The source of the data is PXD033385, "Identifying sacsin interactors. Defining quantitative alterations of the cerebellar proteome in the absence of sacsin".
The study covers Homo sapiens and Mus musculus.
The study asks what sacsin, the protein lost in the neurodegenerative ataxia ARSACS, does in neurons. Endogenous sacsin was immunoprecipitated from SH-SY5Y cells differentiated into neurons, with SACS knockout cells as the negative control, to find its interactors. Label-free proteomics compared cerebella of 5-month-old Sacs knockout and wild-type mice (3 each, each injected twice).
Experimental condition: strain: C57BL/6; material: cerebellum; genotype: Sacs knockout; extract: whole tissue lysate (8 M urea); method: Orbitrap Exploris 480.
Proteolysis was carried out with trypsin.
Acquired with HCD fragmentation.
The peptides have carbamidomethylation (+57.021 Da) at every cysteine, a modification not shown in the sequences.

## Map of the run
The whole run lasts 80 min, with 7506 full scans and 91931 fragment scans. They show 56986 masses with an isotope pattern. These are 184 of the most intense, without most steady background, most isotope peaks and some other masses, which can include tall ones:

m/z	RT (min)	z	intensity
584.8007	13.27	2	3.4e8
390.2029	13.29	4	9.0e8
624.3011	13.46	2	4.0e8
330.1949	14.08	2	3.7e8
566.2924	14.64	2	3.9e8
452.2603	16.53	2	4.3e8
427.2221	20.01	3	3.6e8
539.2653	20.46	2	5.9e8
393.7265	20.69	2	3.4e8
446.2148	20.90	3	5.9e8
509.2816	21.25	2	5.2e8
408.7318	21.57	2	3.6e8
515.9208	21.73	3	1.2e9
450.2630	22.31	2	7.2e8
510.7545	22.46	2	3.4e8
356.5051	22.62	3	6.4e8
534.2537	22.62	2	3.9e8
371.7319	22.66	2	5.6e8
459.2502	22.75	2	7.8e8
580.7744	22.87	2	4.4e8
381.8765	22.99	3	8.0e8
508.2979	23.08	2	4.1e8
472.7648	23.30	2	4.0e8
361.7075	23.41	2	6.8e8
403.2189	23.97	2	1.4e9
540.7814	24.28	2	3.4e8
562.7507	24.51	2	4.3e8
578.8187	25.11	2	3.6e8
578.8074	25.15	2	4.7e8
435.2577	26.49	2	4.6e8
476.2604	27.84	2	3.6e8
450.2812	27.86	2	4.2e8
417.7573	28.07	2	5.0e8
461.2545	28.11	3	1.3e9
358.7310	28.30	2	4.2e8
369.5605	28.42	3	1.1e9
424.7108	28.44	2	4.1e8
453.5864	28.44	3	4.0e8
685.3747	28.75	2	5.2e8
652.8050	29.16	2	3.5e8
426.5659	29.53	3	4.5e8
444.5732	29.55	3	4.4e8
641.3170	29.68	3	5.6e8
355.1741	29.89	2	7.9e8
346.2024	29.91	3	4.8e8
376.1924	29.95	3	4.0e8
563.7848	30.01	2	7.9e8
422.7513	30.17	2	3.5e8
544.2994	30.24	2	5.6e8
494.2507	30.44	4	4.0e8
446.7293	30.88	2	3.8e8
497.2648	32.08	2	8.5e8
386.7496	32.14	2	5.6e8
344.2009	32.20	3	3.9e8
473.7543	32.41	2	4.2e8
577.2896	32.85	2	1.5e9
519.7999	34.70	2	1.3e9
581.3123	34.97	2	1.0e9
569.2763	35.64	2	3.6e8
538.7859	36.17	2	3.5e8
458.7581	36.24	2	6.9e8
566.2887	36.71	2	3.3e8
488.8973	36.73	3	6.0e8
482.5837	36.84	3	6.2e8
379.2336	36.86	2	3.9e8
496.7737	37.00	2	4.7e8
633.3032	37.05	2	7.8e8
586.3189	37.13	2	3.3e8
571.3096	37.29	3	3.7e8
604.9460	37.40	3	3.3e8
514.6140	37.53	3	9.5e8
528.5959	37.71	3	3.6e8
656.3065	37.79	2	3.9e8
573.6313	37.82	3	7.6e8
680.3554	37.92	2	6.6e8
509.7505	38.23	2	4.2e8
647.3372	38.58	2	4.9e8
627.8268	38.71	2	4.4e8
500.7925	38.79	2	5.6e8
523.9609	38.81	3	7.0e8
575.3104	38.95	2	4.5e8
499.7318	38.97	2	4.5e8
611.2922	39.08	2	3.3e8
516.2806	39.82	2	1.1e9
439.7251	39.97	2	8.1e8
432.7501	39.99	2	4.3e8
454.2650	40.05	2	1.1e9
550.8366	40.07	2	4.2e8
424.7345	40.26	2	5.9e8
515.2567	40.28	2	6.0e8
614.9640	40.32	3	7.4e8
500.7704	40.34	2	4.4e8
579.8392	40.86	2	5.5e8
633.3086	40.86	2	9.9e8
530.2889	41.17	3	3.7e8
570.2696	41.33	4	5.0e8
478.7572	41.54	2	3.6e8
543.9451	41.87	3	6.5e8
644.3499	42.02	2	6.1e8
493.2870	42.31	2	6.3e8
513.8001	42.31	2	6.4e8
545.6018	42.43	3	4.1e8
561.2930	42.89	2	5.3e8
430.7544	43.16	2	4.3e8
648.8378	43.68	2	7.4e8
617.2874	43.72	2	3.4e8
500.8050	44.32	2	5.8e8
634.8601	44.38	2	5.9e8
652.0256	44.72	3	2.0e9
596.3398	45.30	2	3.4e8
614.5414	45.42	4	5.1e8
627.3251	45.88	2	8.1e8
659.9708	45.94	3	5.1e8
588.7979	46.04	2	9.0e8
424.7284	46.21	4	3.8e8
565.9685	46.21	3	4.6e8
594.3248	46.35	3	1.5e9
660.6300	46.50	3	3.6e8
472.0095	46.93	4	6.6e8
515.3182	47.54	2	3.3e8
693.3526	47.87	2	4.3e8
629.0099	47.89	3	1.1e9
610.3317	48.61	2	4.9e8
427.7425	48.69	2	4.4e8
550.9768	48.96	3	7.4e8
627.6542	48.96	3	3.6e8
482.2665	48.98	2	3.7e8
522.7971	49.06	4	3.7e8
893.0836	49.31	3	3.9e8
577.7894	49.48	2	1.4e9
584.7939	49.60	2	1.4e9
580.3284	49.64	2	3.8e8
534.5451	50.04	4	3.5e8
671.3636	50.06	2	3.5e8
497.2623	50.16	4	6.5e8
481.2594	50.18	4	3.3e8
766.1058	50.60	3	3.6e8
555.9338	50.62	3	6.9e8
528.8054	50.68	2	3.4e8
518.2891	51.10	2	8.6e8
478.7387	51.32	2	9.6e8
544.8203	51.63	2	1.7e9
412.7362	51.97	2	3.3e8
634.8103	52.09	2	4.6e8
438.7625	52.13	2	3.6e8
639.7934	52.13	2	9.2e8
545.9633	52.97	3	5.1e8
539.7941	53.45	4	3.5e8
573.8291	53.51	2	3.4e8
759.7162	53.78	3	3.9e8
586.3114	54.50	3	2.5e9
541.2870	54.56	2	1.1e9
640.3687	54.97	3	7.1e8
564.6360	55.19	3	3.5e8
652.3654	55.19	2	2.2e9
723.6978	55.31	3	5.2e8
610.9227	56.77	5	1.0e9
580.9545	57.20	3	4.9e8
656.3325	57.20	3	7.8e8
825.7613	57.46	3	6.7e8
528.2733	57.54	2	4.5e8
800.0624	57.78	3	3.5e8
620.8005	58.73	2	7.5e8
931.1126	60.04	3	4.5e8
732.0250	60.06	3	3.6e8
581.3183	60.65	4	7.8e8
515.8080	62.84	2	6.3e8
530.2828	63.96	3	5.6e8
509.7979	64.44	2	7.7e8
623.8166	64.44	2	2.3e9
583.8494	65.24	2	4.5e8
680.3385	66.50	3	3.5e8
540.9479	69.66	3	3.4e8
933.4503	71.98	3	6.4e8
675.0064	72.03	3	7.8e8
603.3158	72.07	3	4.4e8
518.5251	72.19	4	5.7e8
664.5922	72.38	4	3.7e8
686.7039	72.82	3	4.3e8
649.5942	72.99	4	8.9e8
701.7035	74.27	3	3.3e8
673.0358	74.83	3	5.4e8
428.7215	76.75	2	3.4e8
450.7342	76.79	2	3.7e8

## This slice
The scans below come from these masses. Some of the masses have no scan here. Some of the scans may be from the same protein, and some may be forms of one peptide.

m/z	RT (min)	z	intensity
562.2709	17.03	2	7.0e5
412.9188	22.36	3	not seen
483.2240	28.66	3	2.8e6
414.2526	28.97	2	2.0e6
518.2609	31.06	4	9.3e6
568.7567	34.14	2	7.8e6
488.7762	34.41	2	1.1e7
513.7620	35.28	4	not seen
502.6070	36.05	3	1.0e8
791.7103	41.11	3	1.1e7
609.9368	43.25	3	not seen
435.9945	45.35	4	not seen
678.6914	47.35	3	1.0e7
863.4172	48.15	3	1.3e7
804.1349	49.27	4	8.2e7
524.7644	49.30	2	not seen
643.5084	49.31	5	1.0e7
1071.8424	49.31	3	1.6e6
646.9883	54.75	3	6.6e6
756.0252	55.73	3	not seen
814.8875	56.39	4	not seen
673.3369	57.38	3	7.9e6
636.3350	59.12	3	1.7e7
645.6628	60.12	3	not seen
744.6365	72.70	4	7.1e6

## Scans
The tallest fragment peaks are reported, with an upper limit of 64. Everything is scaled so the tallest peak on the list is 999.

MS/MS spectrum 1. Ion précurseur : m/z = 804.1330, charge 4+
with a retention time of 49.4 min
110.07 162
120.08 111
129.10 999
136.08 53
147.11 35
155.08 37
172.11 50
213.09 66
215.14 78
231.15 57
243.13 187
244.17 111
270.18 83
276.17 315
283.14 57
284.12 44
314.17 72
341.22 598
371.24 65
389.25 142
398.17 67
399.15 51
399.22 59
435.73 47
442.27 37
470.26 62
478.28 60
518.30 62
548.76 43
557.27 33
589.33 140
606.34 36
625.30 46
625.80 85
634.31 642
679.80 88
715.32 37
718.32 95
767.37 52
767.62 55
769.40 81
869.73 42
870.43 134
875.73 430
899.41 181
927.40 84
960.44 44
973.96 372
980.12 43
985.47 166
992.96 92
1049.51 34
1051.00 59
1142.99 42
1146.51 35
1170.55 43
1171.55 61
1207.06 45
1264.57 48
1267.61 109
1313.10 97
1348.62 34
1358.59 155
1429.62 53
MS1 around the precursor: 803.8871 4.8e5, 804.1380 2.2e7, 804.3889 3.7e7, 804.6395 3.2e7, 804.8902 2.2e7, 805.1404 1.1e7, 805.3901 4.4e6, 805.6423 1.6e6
Candidates, best first:
#1 FKLEAPDADELPRSDFDPGQDTYQHPPK (secure)
Protein: Aconitate hydratase, mitochondrial (Aco2, Q99KI0)
Annotated peaks: 110.07: imm. H; 120.08: imm. F; 129.10: y1-H2O; 136.08: imm. Y; 147.11: y1; 155.08: internal-PG; 213.09: internal-PD; 215.14: internal-LE-CO; 243.13: internal-LE; 244.17: y2; 276.17: b2; 283.14: internal-PGQ; 284.12: internal-APD; 314.17: internal-LEA; 341.22: y3; 371.24: b3-H2O; 389.25: b3; 398.17: internal-DPGQ; 399.15: internal-PDAD; 435.73: y7 2+; 442.27: internal-KLEA; 478.28: y4; 518.30: b4; 548.76: y9-NH3 2+; 557.27: y9 2+; 589.33: b5; 606.34: y5; 625.30: y11-H2O 2+; 625.80: y11-NH3 2+; 634.31: y11 2+; 718.32: internal-PRSDFD; 767.37: y27 4+; 767.62: y27 4+ isotope; 769.40: y6; 875.73: y23 3+; 899.41: y24 3+; 973.96: b17 2+; 980.12: y26 3+; 985.47: y8; 992.96: y17 2+; 1049.51: y18 2+; 1051.00: b19 2+; 1170.55: y10; 1171.55: y20 2+; 1207.06: y21 2+; 1264.57: y22 2+; 1267.61: y11; 1313.10: y23 2+; 1348.62: y24 2+

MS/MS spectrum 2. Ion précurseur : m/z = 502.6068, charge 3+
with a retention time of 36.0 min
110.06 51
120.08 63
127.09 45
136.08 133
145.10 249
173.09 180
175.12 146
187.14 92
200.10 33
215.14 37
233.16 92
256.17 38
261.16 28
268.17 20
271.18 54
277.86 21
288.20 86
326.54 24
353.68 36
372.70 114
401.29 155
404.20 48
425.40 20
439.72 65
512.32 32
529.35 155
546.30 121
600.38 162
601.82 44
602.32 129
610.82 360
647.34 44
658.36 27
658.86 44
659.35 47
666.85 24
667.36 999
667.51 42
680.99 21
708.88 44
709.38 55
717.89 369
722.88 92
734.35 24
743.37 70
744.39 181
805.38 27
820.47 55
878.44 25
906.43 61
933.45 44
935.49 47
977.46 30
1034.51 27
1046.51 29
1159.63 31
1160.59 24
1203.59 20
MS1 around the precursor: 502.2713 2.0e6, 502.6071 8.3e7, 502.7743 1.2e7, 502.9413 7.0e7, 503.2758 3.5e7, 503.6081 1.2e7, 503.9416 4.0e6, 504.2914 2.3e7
Candidates, best first:
#1 ATIERDGYAQILR (secure)
Protein: Aconitate hydratase, mitochondrial (Aco2, Q99KI0)
Annotated peaks: 136.08: imm. Y; 145.10: a2; 173.09: b2; 175.12: y1; 187.14: internal-TI-CO; 200.10: internal-AQ; 215.14: internal-TI; 268.17: b3-H2O; 271.18: y2-NH3; 288.20: y2; 401.29: y3; 512.32: y4-NH3; 529.35: y4; 546.30: y9 2+; 600.38: y5; 601.82: y10-H2O 2+; 602.32: y10-NH3 2+; 610.82: y10 2+; 658.36: y11-H2O 2+; 658.86: y11-NH3 2+; 667.36: y11 2+; 708.88: y12-H2O 2+; 709.38: y12-H2O 2+ isotope; 717.89: y12 2+; 743.37: b7; 820.47: y7; 878.44: a8; 906.43: b8; 935.49: y8; 977.46: b9

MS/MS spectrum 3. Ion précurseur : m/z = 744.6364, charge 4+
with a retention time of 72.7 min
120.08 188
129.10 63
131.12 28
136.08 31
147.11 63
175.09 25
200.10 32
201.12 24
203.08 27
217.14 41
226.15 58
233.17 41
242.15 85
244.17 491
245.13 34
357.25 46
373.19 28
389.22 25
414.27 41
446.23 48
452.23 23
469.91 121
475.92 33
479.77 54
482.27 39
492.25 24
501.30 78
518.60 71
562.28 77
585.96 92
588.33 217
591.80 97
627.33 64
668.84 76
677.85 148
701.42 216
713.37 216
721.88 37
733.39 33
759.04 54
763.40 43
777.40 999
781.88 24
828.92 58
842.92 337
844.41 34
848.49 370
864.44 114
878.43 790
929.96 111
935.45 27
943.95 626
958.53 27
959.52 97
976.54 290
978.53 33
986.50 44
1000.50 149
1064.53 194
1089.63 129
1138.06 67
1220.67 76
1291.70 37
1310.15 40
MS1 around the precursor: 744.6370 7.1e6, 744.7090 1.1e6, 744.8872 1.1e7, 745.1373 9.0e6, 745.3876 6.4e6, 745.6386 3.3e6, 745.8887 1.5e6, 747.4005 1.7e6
Candidates, best first:
#1 LRPDRVAMQDATAQMAMLQFISSGLPK (secure)
Protein: Aconitate hydratase, mitochondrial (Aco2, Q99KI0)
Annotated peaks: 120.08: imm. F; 129.10: y1-H2O; 147.11: y1; 175.09: internal-AM-CO; 200.10: internal-AQ; 201.12: internal-IS; 203.08: internal-AM; 217.14: internal-ML-CO; 226.15: y2-H2O; 242.15: y5-H2O 2+; 244.17: y2; 245.13: internal-ML; 357.25: y3; 373.19: internal-MLQ; 389.22: internal-LQF; 414.27: y4; 452.23: b12 3+; 475.92: b13 3+; 479.77: y9-H2O 2+; 482.27: b4; 501.30: y5; 518.60: b14 3+; 562.28: b15 3+; 585.96: b16 3+; 588.33: y6; 591.80: b10 2+; 627.33: b11 2+; 668.84: b12-H2O 2+; 677.85: b12 2+; 701.42: y7; 713.37: b13 2+; 759.04: b20 3+; 777.40: b14 2+; 842.92: b15 2+; 848.49: y8; 878.43: b16 2+; 935.45: b17-NH3 2+; 943.95: b17 2+; 958.53: y9-H2O; 959.52: y9-NH3; 976.54: y9; 1000.50: b18 2+; 1064.53: b19 2+; 1089.63: y10; 1138.06: b20 2+; 1220.67: y11; 1291.70: y12; 1310.15: b24 2+

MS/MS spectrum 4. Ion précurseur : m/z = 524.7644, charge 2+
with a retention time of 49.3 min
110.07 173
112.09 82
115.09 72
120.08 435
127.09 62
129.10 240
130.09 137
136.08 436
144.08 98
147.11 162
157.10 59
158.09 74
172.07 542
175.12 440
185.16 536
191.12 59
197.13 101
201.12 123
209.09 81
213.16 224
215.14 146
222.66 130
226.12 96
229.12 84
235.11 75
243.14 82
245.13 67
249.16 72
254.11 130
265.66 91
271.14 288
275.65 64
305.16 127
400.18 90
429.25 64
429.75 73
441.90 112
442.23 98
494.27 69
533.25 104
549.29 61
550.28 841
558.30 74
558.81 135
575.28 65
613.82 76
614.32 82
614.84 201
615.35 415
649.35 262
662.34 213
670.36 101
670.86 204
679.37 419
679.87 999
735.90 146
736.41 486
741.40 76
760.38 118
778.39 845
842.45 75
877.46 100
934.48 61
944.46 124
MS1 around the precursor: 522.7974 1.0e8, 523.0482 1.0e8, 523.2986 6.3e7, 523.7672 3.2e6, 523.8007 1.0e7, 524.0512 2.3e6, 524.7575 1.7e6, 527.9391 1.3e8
Candidates, best first:
#1 NGVEVPFMR (secure)
Protein: Phosphatidylinositol 4-kinase alpha (Pi4ka, E9Q3L2)
Annotated peaks: 112.09: imm. R-NH3; 120.08: imm. F; 144.08: a2; 158.09: y1-NH3; 172.07: b2; 175.12: y1; 254.11: b3-NH3; 271.14: b3; 275.65: y4 2+; 400.18: b4; 533.25: y4-NH3; 550.28: y4; 649.35: y5; 760.38: y6-H2O; 778.39: y6; 877.46: y7; 934.48: y8

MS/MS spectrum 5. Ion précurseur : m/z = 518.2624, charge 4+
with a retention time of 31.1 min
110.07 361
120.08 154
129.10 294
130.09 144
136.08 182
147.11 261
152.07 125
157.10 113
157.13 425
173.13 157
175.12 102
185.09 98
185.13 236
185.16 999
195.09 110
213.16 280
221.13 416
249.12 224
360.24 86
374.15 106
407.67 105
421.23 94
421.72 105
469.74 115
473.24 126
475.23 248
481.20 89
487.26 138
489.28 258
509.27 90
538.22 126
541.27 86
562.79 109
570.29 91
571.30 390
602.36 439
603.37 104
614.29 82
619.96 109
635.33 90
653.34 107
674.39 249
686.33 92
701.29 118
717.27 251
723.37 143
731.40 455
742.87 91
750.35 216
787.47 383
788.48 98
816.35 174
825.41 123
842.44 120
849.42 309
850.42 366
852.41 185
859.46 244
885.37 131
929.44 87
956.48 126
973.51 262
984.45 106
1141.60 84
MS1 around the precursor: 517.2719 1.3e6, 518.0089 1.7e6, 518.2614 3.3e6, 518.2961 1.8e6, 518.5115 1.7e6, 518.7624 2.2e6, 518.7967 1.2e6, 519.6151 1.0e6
Candidates, best first:
#1 IVYGH[Oxidation]LDDPANQEIERGK (favoured)
Protein: Aconitate hydratase, mitochondrial (Aco2, Q99KI0), if the peptide is right
Annotated peaks: 110.07: imm. H; 129.10: y1-H2O; 130.09: y1-NH3; 136.08: imm. Y; 147.11: y1; 185.16: a2; 213.16: b2; 374.15: internal-YGH[Oxidation]; 421.23: y7-H2O 2+; 421.72: y7-NH3 2+; 487.26: y8 2+; 489.28: y4; 562.79: y10-NH3 2+; 571.30: y10 2+; 602.36: y5; 619.96: y16 3+; 686.33: y12 2+; 731.40: y6; 742.87: y13 2+; 842.44: y7-NH3; 859.46: y7; 929.44: b8; 956.48: y8-NH3; 973.51: y8; 1141.60: y10

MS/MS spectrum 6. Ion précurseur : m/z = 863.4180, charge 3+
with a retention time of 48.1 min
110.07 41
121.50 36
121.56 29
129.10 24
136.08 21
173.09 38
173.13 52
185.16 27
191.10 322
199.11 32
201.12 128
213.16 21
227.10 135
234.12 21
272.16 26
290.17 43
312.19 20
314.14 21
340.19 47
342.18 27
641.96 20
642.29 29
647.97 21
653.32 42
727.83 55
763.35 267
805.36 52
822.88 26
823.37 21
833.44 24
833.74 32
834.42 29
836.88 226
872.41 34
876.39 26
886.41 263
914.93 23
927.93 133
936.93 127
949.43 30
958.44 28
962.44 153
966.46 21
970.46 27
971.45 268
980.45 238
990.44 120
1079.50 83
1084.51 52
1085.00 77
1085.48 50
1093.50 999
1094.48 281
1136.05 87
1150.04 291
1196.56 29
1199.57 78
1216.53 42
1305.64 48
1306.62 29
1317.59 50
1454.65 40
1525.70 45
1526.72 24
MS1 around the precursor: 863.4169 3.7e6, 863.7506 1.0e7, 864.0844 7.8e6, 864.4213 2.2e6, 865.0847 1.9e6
Candidates, best first:
#1 NFTGRNDANPETHAFVTSPEIVTA (secure)
Protein: Aconitate hydratase, mitochondrial (Aco2, Q99KI0)
Annotated peaks: 110.07: imm. H; 173.09: y2-H2O; 173.13: internal-VT-CO; 185.16: internal-IV-CO; 191.10: y2; 199.11: internal-PE-CO; 201.12: internal-VT; 213.16: internal-IV; 227.10: internal-PE; 234.12: a2; 272.16: y3-H2O; 290.17: y3; 314.14: internal-SPE; 340.19: internal-PEI; 727.83: b13 2+; 805.36: b7; 836.88: b15 2+; 876.39: b8; 886.41: b16 2+; 927.93: b17-H2O 2+; 936.93: b17 2+; 962.44: a9; 971.45: b18-H2O 2+; 980.45: b18 2+; 990.44: b9; 1093.50: b20 2+; 1150.04: b21 2+; 1199.57: b22 2+; 1216.53: b11; 1317.59: b12; 1454.65: b13

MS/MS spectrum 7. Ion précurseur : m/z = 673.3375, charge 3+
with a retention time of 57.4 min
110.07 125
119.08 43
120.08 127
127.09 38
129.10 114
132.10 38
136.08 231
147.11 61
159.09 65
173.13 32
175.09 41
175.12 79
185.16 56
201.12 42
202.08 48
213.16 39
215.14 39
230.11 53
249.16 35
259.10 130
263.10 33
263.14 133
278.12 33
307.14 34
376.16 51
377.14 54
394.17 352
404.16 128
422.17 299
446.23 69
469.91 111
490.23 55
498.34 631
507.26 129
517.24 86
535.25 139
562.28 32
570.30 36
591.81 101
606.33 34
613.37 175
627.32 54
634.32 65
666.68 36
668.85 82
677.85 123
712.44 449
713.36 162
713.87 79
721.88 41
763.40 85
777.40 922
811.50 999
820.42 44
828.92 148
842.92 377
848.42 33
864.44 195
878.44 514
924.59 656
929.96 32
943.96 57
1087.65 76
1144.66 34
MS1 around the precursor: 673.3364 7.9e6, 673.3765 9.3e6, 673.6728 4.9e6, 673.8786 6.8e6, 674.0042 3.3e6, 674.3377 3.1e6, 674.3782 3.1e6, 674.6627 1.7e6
Relative to scan 3, this peptide measures about 957.53 Da lighter. Shared peaks include that scan's b10 2+, b11 2+, b12 2+, b14 2+, b15 2+, b16 2+ and b17 2+. Shifted by that mass: scan 3's y10 to 132.10 (y1 here), y11 to 263.14 (y2 here).
Candidates, best first:
#1 LRPDRVAMQDATAQMAML (probable)
Protein: Aconitate hydratase, mitochondrial (Aco2, Q99KI0)
Annotated peaks: 127.09: b2-NH3 2+; 132.10: y1; 175.12: b3-H2O 2+; 263.14: y2; 591.81: b10 2+; 627.32: b11 2+; 668.85: b12-H2O 2+; 677.85: b12 2+; 777.40: b14 2+; 842.92: b15 2+; 878.44: b16 2+; 943.96: b17 2+

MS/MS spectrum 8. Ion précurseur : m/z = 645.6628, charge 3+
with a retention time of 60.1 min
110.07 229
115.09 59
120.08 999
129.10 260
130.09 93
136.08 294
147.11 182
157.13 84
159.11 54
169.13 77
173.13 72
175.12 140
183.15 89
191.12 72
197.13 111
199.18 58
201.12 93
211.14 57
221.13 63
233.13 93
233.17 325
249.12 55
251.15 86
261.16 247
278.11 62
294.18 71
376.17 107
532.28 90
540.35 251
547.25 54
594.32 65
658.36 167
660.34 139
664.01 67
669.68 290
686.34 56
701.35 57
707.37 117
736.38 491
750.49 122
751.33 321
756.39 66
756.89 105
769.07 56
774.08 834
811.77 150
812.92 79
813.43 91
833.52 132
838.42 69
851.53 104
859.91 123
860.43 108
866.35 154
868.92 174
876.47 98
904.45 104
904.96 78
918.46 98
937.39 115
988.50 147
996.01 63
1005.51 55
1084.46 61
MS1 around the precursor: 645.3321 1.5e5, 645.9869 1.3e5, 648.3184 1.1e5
Candidates, best first:
#1 KQGLLPLTFADPS[Formyl]DYNK (probable)
Protein: Aconitate hydratase, mitochondrial (Aco2, Q99KI0)
Annotated peaks: 120.08: b2-H2O 2+; 129.10: y1-H2O; 130.09: y1-NH3; 136.08: imm. Y; 147.11: y1; 261.16: y2; 376.17: y6 2+; 540.35: b5; 750.49: b7; 751.33: y6; 756.39: b14 2+; 756.89: b14 2+ isotope; 833.52: b8-H2O; 851.53: b8; 866.35: y7; 937.39: y8; 1084.46: y9

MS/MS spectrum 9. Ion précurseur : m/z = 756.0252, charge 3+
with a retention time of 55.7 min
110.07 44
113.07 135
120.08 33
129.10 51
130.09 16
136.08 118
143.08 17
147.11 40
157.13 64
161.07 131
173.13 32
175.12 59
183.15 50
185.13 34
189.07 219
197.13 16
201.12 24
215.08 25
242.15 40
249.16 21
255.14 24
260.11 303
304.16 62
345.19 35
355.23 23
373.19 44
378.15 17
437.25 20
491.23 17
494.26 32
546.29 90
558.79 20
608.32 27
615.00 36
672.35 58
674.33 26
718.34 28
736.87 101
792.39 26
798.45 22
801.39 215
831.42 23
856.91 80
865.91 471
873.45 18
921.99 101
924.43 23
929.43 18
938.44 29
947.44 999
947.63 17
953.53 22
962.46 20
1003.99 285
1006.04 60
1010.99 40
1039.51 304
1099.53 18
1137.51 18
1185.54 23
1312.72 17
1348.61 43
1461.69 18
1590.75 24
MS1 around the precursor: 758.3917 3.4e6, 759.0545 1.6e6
Candidates, best first:
#1 GMALYEEEQVERIGDIEER (secure)
Protein: Rabphilin-3A (Rph3a, P47708)
Annotated peaks: 136.08: imm. Y; 157.13: internal-AL-CO; 161.07: a2; 175.12: y1; 185.13: internal-AL; 189.07: b2; 260.11: b3; 304.16: y2; 345.19: a4; 373.19: b4; 494.26: y8 2+; 546.29: y4; 558.79: y9 2+; 608.32: y10 2+; 672.35: y11 2+; 718.34: y6; 736.87: y12 2+; 792.39: y13-H2O 2+; 801.39: y13 2+; 831.42: y7; 856.91: y14-H2O 2+; 865.91: y14 2+; 938.44: y15-H2O 2+; 947.44: y15 2+; 1003.99: y16 2+; 1039.51: y17 2+; 1099.53: y9-NH3

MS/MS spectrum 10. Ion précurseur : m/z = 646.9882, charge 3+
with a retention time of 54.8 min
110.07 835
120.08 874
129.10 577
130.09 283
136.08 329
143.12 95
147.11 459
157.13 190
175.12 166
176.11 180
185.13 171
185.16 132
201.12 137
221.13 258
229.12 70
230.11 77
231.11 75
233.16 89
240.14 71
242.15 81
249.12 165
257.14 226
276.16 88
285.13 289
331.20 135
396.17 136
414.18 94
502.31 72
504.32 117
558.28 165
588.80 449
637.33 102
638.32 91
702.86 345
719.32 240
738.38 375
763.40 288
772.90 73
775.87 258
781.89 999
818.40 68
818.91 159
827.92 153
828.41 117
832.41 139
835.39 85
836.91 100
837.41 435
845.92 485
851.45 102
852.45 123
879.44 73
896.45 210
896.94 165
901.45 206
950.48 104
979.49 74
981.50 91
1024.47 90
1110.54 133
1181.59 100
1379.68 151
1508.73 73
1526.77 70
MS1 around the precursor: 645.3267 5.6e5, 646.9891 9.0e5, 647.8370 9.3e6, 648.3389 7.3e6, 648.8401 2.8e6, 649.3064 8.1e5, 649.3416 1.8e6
Candidates, best first:
#1 HFEPSEYIRYDLLEK (probable)
Protein: Aconitate hydratase, mitochondrial (Aco2, Q99KI0)
Annotated peaks: 110.07: imm. H; 120.08: imm. F; 129.10: y1-H2O; 130.09: y1-NH3; 136.08: imm. Y; 147.11: y1; 257.14: a2; 276.16: y2; 285.13: b2; 396.17: b3-H2O; 414.18: b3; 719.32: b11 2+; 763.40: y12 2+; 775.87: b12 2+; 818.91: y13-H2O 2+; 827.92: y13 2+; 832.41: b13 2+; 896.94: b14 2+; 901.45: y14 2+

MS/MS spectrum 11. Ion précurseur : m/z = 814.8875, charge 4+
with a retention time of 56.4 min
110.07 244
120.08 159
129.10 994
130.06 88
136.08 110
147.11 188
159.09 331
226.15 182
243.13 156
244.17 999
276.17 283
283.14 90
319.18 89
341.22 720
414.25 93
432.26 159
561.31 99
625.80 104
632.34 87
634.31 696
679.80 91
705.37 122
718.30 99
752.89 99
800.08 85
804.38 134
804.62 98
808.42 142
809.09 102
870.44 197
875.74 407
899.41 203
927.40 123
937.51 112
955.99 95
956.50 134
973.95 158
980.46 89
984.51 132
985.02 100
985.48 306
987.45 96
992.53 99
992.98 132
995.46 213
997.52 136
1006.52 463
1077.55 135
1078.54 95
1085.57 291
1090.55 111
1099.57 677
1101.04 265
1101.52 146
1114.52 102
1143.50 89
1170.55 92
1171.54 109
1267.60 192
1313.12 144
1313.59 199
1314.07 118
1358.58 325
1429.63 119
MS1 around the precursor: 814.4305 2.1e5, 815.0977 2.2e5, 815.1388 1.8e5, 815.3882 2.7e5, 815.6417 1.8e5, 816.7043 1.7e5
Candidates, best first:
#1 [Carbamyl]-FKLEAPDADELPRSDFDPGQDTYQHPPK (uncertain)
Protein: Aconitate hydratase, mitochondrial (Aco2, Q99KI0), if the peptide is right
Annotated peaks: 110.07: imm. H; 120.08: imm. F; 129.10: y1-H2O; 136.08: imm. Y; 147.11: y1; 226.15: y2-H2O; 243.13: internal-LE; 244.17: y2; 283.14: internal-PGQ; 319.18: b2; 341.22: y3; 414.25: b3-H2O; 432.26: b3; 561.31: b4; 625.80: y11-NH3 2+; 632.34: b5; 634.31: y11 2+; 870.44: y7; 875.74: y23 3+; 899.41: y24 3+; 985.48: y8; 992.98: y17 2+; 995.46: b17 2+; 1170.55: y10; 1171.54: y20 2+; 1267.60: y11

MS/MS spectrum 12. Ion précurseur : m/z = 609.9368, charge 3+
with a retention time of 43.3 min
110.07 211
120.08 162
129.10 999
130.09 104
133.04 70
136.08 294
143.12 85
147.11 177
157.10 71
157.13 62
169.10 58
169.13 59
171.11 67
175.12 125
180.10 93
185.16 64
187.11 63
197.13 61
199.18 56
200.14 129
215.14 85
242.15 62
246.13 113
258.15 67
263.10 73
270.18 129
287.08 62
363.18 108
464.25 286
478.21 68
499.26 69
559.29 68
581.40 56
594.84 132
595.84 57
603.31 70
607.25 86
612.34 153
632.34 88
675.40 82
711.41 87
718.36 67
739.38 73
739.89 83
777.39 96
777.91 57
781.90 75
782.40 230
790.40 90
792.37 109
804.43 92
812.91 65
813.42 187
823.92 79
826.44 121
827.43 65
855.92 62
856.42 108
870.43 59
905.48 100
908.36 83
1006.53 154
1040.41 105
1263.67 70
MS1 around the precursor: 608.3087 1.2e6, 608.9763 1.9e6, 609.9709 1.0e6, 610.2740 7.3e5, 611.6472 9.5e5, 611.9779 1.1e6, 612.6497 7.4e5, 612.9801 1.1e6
Candidates, best first:
#1 VGLIGSCTNS[Dehydrated]SYEDMGR (outside chance)
#2 VGLIGSCTNSS[Dehydrated]YEDMGR (outside chance)
The fragments leave the site open.
Protein: Aconitate hydratase, mitochondrial (Aco2, Q99KI0), if the peptide is right
Annotated peaks (best match): 129.10: a2; 133.04: imm. C(cam); 136.08: imm. Y; 157.10: b2; 175.12: y1; 258.15: internal-IGS; 270.18: b3; 363.18: y3; 478.21: y4; 607.25: y5; 908.36: y8-H2O; 1040.41: y9

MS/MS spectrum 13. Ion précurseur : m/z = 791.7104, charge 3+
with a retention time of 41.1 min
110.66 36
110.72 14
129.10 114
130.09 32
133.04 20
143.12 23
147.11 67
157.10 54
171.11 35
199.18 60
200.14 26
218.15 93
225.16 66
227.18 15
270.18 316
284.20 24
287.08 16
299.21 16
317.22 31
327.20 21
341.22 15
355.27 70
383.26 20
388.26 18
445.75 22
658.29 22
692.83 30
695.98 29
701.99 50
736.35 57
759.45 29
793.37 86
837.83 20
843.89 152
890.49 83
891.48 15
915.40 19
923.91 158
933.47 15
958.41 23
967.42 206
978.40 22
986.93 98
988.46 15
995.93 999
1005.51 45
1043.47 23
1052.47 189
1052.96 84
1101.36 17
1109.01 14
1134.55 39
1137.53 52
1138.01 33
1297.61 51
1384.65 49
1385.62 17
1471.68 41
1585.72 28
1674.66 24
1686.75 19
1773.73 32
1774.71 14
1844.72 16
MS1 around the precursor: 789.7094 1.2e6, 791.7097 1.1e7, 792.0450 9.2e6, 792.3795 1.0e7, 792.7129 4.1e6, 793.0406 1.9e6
Candidates, best first:
#1 VGLIGSCTNSSYEDMGRSAAVAK (secure)
Protein: Aconitate hydratase, mitochondrial (Aco2, Q99KI0)
Annotated peaks: 129.10: a2; 130.09: y1-NH3; 133.04: imm. C(cam); 143.12: internal-GL-CO; 147.11: y1; 157.10: b2; 171.11: internal-GL; 199.18: internal-LI-CO; 200.14: y2-H2O; 218.15: y2; 227.18: internal-LI; 270.18: b3; 284.20: internal-GLI; 299.21: y3-H2O; 317.22: y3; 341.22: internal-GLIG; 355.27: a4; 383.26: b4; 388.26: y4; 445.75: y9 2+; 692.83: y13 2+; 701.99: y20 3+; 736.35: y14 2+; 759.45: y8; 793.37: y15 2+; 843.89: y16 2+; 890.49: y9; 915.40: y17-NH3 2+; 923.91: y17 2+; 958.41: y18-H2O 2+; 967.42: y18 2+; 986.93: y19-H2O 2+; 995.93: y19 2+; 1005.51: y10; 1043.47: y20-H2O 2+; 1052.47: y20 2+; 1109.01: y21 2+; 1134.55: y11; 1137.53: y22 2+; 1297.61: y12; 1384.65: y13; 1471.68: y14; 1585.72: y15

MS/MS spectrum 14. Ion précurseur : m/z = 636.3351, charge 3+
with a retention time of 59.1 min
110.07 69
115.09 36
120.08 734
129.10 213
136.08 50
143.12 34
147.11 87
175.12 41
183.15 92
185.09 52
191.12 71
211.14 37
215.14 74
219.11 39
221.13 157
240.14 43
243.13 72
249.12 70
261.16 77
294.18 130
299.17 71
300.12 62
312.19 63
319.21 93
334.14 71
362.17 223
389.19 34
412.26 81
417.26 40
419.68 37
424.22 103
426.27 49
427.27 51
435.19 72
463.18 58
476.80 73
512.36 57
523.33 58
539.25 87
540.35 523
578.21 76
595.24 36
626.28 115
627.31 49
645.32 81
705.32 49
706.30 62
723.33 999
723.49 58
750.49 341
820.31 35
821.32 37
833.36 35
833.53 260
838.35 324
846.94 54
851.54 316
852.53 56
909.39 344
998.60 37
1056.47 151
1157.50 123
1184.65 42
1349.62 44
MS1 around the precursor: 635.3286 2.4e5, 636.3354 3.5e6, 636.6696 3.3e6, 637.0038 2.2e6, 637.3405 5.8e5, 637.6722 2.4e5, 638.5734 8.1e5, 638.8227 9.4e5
Relative to scan 8, the neutral mass is about 27.98 Da lighter. Recurring here: that scan's b5, b7, b8, y1 and y2. Moved by the same mass, divided by the ion's charge: scan 8's y6 to 723.33, y6 2+ to 362.17, y7 to 838.35, y8 to 909.39, y9 to 1056.47.
Candidates, best first:
#1 KQGLLPLTFADPSDYNK (secure)
Protein: Aconitate hydratase, mitochondrial (Aco2, Q99KI0)
Annotated peaks: 120.08: b2-H2O 2+; 129.10: y1-H2O; 136.08: imm. Y; 147.11: y1; 183.15: internal-LP-CO; 185.09: internal-PS; 191.12: internal-FA-CO; 211.14: internal-LP; 215.14: internal-LT; 219.11: internal-FA; 221.13: internal-TF-CO; 240.14: b2-NH3; 249.12: internal-TF; 261.16: y2; 294.18: internal-PLT-H2O; 299.17: internal-QGL; 300.12: internal-DPS; 312.19: internal-PLT; 319.21: b6 2+; 334.14: internal-FAD; 362.17: y6 2+; 417.26: b8-H2O 2+; 419.68: y7 2+; 424.22: y3; 426.27: b8 2+; 427.27: b4; 435.19: internal-TFAD; 463.18: internal-PSDY; 512.36: a5; 523.33: b5-NH3; 539.25: y4; 540.35: b5; 626.28: y5; 645.32: internal-PLTFAD; 705.32: y6-H2O; 706.30: y6-NH3; 723.33: y6; 750.49: b7; 821.32: y7-NH3; 833.53: b8-H2O; 838.35: y7; 851.54: b8; 909.39: y8; 998.60: b9; 1056.47: y9; 1157.50: y10; 1184.65: b11; 1349.62: y12-H2O

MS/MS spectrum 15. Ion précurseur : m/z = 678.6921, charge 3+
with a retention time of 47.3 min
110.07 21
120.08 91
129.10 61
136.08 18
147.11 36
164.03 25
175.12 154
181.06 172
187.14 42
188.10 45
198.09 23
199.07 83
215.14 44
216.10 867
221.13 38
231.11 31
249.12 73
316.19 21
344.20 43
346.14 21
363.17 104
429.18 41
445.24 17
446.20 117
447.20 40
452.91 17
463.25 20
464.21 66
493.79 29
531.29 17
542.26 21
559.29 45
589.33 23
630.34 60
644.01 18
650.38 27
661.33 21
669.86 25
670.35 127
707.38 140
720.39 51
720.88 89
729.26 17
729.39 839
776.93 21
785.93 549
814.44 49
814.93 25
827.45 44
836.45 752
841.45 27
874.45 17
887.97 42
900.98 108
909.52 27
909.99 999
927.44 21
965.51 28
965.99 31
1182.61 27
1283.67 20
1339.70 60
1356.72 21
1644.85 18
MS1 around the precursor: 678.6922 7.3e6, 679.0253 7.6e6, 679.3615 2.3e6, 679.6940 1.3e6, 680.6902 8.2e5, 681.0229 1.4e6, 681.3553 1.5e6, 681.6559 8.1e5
Candidates, best first:
#1 SQFTITPGSEQIRATIER (secure)
Protein: Aconitate hydratase, mitochondrial (Aco2, Q99KI0)
Annotated peaks: 120.08: imm. F; 175.12: y1; 187.14: internal-TI-CO; 188.10: a2; 198.09: b2-H2O; 199.07: b2-NH3; 215.14: internal-TI; 216.10: b2; 221.13: internal-FT-CO; 231.11: internal-FT-H2O; 249.12: internal-FT; 346.14: b3-NH3; 363.17: b3; 446.20: b4-H2O; 463.25: internal-FTIT; 464.21: b4; 493.79: y8 2+; 559.29: b5-H2O; 589.33: y5; 630.34: y11 2+; 669.86: y12-H2O 2+; 670.35: y12-NH3 2+; 720.39: y13-H2O 2+; 720.88: y13-NH3 2+; 729.39: y13 2+; 776.93: y14-H2O 2+; 785.93: y14 2+; 827.45: y15-H2O 2+; 836.45: y15 2+; 900.98: y16-H2O 2+; 909.99: y16 2+; 965.51: y17-NH3 2+; 1339.70: y12-NH3; 1356.72: y12

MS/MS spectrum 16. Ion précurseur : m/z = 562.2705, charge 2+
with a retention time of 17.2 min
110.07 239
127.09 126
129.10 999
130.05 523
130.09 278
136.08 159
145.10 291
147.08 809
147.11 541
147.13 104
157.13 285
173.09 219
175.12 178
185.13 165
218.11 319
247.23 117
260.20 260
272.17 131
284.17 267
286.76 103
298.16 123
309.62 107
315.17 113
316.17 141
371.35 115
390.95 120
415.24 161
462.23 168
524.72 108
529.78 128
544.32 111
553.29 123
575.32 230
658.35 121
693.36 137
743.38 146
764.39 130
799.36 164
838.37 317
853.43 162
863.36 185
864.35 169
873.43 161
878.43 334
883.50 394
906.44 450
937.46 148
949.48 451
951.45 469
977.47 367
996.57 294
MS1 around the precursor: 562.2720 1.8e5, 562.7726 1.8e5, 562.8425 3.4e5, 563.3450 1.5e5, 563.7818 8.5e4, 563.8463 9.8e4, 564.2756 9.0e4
Against scan 2, this peptide measures about 382.27 Da lighter. The peaks in common include scan 2's b2, b8 and b9. Shifted by that mass: that scan's y4 to 147.08 (y1 here), y5 to 218.11 (y2 here).
Candidates, best first:
#1 ATIERDGYAQ (secure)
Protein: Aconitate hydratase, mitochondrial (Aco2, Q99KI0)
Annotated peaks: 130.05: y1-NH3; 136.08: imm. Y; 145.10: a2; 147.08: y1; 173.09: b2; 218.11: y2; 838.37: y7; 878.43: a8; 906.44: b8; 949.48: a9; 951.45: y8; 977.47: b9

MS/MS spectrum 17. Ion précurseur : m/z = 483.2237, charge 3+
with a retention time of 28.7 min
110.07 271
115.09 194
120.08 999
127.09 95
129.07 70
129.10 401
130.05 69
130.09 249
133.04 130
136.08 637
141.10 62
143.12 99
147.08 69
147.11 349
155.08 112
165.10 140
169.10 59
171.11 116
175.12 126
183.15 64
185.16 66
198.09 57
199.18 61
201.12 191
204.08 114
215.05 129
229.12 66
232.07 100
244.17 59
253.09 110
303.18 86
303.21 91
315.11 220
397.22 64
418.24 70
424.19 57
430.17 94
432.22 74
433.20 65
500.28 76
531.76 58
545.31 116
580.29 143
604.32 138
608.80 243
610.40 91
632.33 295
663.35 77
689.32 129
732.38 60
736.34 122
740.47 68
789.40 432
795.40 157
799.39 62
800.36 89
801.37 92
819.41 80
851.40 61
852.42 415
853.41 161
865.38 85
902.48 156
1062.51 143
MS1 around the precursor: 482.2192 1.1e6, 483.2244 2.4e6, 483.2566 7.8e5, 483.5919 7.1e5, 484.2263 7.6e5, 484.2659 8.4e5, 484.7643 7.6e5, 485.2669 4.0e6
Candidates, best first:
#1 ACGPCIGQWDRK (secure)
Protein: Aconitate hydratase, mitochondrial (Aco2, Q99KI0)
Annotated peaks: 129.10: y1-H2O; 130.09: y1-NH3; 133.04: imm. C(cam); 147.11: y1; 204.08: a2; 232.07: b2; 303.21: y2; 315.11: internal-CGP; 418.24: y3; 531.76: y8 2+; 580.29: y9 2+; 604.32: y4; 608.80: y10 2+; 732.38: y5; 789.40: y6; 902.48: y7; 1062.51: y8

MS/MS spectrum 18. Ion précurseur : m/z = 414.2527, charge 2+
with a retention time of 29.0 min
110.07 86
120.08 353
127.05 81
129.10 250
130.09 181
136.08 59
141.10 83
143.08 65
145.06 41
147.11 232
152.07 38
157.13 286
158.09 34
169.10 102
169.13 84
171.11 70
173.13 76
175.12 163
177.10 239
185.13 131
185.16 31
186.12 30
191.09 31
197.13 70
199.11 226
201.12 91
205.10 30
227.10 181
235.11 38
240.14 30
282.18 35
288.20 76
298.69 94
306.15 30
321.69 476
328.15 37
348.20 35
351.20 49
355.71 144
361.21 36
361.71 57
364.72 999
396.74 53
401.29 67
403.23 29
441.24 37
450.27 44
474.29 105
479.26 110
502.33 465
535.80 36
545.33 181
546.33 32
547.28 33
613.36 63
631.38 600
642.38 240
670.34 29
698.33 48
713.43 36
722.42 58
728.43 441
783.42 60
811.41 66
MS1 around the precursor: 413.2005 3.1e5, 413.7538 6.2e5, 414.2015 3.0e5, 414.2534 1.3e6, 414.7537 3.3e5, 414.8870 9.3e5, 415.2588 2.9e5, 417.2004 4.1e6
Candidates, best first:
#1 VPETLLR (secure)
Protein: GTP-binding protein REM 2 (Rem2, Q8VEL9)
Annotated peaks: 158.09: y1-NH3; 169.13: a2; 175.12: y1; 197.13: b2; 288.20: y2; 328.15: internal-PET; 355.71: y6-H2O 2+; 364.72: y6 2+; 401.29: y3; 441.24: internal-PETL; 502.33: y4; 613.36: y5-H2O; 631.38: y5; 728.43: y6

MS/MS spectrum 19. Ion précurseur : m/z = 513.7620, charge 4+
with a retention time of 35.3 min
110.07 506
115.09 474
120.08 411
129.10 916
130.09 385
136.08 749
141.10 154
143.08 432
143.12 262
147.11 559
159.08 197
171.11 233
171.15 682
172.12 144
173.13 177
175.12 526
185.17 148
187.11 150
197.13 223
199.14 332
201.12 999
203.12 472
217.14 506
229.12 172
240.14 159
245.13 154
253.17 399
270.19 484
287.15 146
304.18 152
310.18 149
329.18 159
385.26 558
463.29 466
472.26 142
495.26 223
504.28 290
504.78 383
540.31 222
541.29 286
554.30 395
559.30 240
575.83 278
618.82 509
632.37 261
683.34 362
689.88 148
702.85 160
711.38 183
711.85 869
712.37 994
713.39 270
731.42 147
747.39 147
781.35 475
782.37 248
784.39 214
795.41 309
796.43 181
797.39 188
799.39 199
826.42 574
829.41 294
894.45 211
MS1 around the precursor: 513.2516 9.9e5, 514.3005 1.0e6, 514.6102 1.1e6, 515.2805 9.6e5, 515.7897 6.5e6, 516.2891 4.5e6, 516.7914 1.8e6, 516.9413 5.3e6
Candidates, best first:
#1 FRPASAGEEVRESAYNLR (secure)
Protein: Torsin-1A-interacting protein 1 (Tor1aip1, Q921T2)
Annotated peaks: 120.08: imm. F; 136.08: imm. Y; 175.12: y1; 270.19: y2-H2O; 287.15: b2-NH3; 304.18: b2; 472.26: b4; 541.29: b5-H2O; 554.30: y9 2+; 559.30: b5; 618.82: y10 2+; 683.34: y11 2+; 702.85: y12-H2O 2+; 711.85: y12 2+; 782.37: y14-NH3 2+; 799.39: b8-NH3

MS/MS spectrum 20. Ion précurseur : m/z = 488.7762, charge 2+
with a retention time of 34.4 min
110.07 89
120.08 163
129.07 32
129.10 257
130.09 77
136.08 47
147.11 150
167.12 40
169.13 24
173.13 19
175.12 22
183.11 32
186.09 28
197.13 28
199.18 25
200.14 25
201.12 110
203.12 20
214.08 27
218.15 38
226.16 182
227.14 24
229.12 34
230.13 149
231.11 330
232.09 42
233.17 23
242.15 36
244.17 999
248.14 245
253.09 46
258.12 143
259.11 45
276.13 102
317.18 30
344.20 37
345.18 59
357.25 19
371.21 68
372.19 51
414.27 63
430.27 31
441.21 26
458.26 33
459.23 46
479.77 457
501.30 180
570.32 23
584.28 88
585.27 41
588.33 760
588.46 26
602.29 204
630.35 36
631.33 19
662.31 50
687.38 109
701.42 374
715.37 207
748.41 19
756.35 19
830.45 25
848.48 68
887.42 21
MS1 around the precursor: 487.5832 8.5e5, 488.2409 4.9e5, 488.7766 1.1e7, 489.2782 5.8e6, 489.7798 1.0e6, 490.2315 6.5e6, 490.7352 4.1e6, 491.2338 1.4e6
Compared with scan 3, this peptide measures about 1998.98 Da lighter. Shared peaks include scan 3's y1, y2, y3, y4, y5, y6, y7 and y8.
Candidates, best first:
#1 QFISSGLPK (secure)
Protein: Aconitate hydratase, mitochondrial (Aco2, Q99KI0)
Annotated peaks: 120.08: imm. F; 129.10: y1-H2O; 130.09: y1-NH3; 147.11: y1; 173.13: internal-IS-CO; 183.11: internal-IS-H2O; 201.12: internal-IS; 214.08: internal-SSG-H2O; 226.16: y2-H2O; 227.14: y2-NH3; 232.09: internal-SSG; 242.15: y5-H2O 2+; 244.17: y2; 248.14: a2; 258.12: b2-H2O; 259.11: b2-NH3; 276.13: b2; 345.18: internal-ISSG; 357.25: y3; 371.21: b3-H2O; 372.19: b3-NH3; 414.27: y4; 459.23: b4-NH3; 479.77: parent-H2O 2+; 501.30: y5; 570.32: y6-H2O; 588.33: y6; 602.29: b6-H2O; 701.42: y7; 715.37: b7-H2O; 848.48: y8

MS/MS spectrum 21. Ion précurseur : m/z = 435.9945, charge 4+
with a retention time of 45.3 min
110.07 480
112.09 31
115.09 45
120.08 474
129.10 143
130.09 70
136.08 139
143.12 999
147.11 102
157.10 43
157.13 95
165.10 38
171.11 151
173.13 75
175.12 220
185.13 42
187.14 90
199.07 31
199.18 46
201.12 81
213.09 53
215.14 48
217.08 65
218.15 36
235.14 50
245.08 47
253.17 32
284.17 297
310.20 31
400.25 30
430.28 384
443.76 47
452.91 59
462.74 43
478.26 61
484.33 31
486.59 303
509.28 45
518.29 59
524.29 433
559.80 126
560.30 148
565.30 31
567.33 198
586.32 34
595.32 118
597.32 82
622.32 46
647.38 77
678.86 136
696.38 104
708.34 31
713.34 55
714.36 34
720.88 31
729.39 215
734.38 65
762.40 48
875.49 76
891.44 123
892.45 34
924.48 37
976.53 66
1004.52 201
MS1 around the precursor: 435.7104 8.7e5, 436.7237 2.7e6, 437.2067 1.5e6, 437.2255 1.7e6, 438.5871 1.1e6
Candidates, best first:
#1 GLLTIRYPMEHGVVR (secure)
Protein: Beta-centractin (Actr1b, Q8R5C5)
Annotated peaks: 110.07: imm. H; 112.09: imm. R-NH3; 129.10: internal-GV-CO; 136.08: imm. Y; 143.12: a2; 157.10: internal-GV; 171.11: b2; 175.12: y1; 187.14: internal-LT-CO; 215.14: internal-LT; 284.17: y5 2+; 400.25: b7-H2O 2+; 430.28: y4; 452.91: y11 3+; 462.74: y8 2+; 484.33: internal-LTIR; 486.59: y12 3+; 524.29: y13 3+; 567.33: y5; 622.32: y10 2+; 678.86: y11 2+; 696.38: y6; 720.88: y12-NH3 2+; 729.39: y12 2+; 734.38: b13 2+; 924.48: y8

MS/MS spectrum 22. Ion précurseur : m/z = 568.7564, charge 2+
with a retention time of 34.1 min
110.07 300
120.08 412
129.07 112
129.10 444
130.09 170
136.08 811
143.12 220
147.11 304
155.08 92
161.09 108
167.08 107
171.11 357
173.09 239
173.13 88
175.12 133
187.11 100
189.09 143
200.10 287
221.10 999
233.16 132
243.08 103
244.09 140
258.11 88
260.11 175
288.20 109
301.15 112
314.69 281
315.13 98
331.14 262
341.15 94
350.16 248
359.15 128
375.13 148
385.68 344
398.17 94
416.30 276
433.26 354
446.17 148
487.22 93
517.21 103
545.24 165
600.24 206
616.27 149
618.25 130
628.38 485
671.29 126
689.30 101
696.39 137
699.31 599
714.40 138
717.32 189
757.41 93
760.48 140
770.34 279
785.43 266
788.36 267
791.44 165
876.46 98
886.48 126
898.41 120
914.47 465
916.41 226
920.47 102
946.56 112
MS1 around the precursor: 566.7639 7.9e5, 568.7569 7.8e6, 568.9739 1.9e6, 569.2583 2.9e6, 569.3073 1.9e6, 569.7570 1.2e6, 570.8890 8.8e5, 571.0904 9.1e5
Candidates, best first:
#1 VAMQDATAQMA (secure)
Protein: Aconitate hydratase, mitochondrial (Aco2, Q99KI0)
Annotated peaks: 143.12: a2; 171.11: b2; 221.10: y2; 301.15: internal-TAQ; 315.13: internal-QDA; 331.14: y3-H2O; 359.15: internal-DATA; 375.13: internal-MQD; 446.17: internal-AMQD; 545.24: b5; 616.27: b6; 689.30: y7-H2O; 699.31: b7-H2O; 717.32: b7; 770.34: b8-H2O; 788.36: b8; 898.41: b9-H2O; 916.41: b9

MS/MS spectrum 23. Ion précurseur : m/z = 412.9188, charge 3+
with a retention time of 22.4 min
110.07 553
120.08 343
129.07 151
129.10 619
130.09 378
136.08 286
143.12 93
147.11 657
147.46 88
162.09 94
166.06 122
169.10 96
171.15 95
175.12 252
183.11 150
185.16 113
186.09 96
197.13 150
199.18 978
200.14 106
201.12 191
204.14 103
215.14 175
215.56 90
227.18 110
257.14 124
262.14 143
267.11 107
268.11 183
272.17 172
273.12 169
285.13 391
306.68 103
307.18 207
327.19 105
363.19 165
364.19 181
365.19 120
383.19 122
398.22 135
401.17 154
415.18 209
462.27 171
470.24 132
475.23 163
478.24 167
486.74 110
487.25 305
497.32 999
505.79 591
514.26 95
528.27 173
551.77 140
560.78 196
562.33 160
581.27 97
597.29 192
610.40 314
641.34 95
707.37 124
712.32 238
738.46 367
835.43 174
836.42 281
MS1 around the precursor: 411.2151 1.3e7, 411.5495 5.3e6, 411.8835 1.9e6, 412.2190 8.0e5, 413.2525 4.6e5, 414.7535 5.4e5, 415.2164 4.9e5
Candidates, best first:
#1 IISGQQLPKPR (secure)
Protein: 1-phosphatidylinositol 4,5-bisphosphate phosphodiesterase eta-2 (Plch2, A2AP18)
Annotated peaks: 175.12: y1; 199.18: a2; 227.18: b2; 272.17: y2; 273.12: internal-SGQ; 462.27: y8 2+; 497.32: y4; 505.79: y9 2+; 562.33: y10 2+; 610.40: y5; 738.46: y6

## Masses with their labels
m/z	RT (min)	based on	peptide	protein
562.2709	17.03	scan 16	ATIERDGYAQ	Aco2
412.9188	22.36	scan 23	IISGQQLPKPR	Plch2
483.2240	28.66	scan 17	ACGPCIGQWDRK	Aco2
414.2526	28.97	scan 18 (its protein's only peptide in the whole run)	VPETLLR	Rem2 (rests on one peptide)
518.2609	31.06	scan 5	IVYGH[Oxidation]LDDPANQEIERGK (uncertain)	Aco2, if the peptide is right
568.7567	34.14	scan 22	VAMQDATAQMA	Aco2
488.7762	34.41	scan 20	QFISSGLPK	Aco2
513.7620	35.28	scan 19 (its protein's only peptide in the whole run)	FRPASAGEEVRESAYNLR	Tor1aip1 (rests on one peptide)
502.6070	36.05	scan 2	ATIERDGYAQILR	Aco2
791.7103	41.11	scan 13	VGLIGSCTNSSYEDMGRSAAVAK	Aco2
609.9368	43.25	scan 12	VGLIGSCTNS[Dehydrated]SYEDMGR (only a guess)	Aco2, if the peptide is right
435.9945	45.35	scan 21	GLLTIRYPMEHGVVR	Actr1b
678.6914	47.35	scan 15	SQFTITPGSEQIRATIER	Aco2
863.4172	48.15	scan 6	NFTGRNDANPETHAFVTSPEIVTA	Aco2
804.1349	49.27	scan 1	FKLEAPDADELPRSDFDPGQDTYQHPPK	Aco2
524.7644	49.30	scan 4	NGVEVPFMR	Pi4ka
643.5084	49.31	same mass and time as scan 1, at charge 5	FKLEAPDADELPRSDFDPGQDTYQHPPK	Aco2
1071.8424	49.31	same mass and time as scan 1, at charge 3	FKLEAPDADELPRSDFDPGQDTYQHPPK	Aco2
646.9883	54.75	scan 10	HFEPSEYIRYDLLEK	Aco2
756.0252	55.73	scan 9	GMALYEEEQVERIGDIEER	Rph3a
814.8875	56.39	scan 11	[Carbamyl]-FKLEAPDADELPRSDFDPGQDTYQHPPK (only a guess)	Aco2, if the peptide is right
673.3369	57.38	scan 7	LRPDRVAMQDATAQMAML	Aco2
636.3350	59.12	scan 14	KQGLLPLTFADPSDYNK	Aco2
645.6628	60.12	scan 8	KQGLLPLTFADPS[Formyl]DYNK	Aco2
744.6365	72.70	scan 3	LRPDRVAMQDATAQMAMLQFISSGLPK	Aco2

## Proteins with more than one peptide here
- Scans 1, 2, 3, 6, 7, 8, 10, 13, 14, 15, 16, 17, 20 and 22: 13 peptides of Aconitate hydratase, mitochondrial (Aco2, Q99KI0). These scans cover residues 36-50, 91-117, 379-401, 412-437, 447-458, 475-498, 522-549 and 701-717 of its 780 residues. Scans 5, 11 and 12 may belong here too.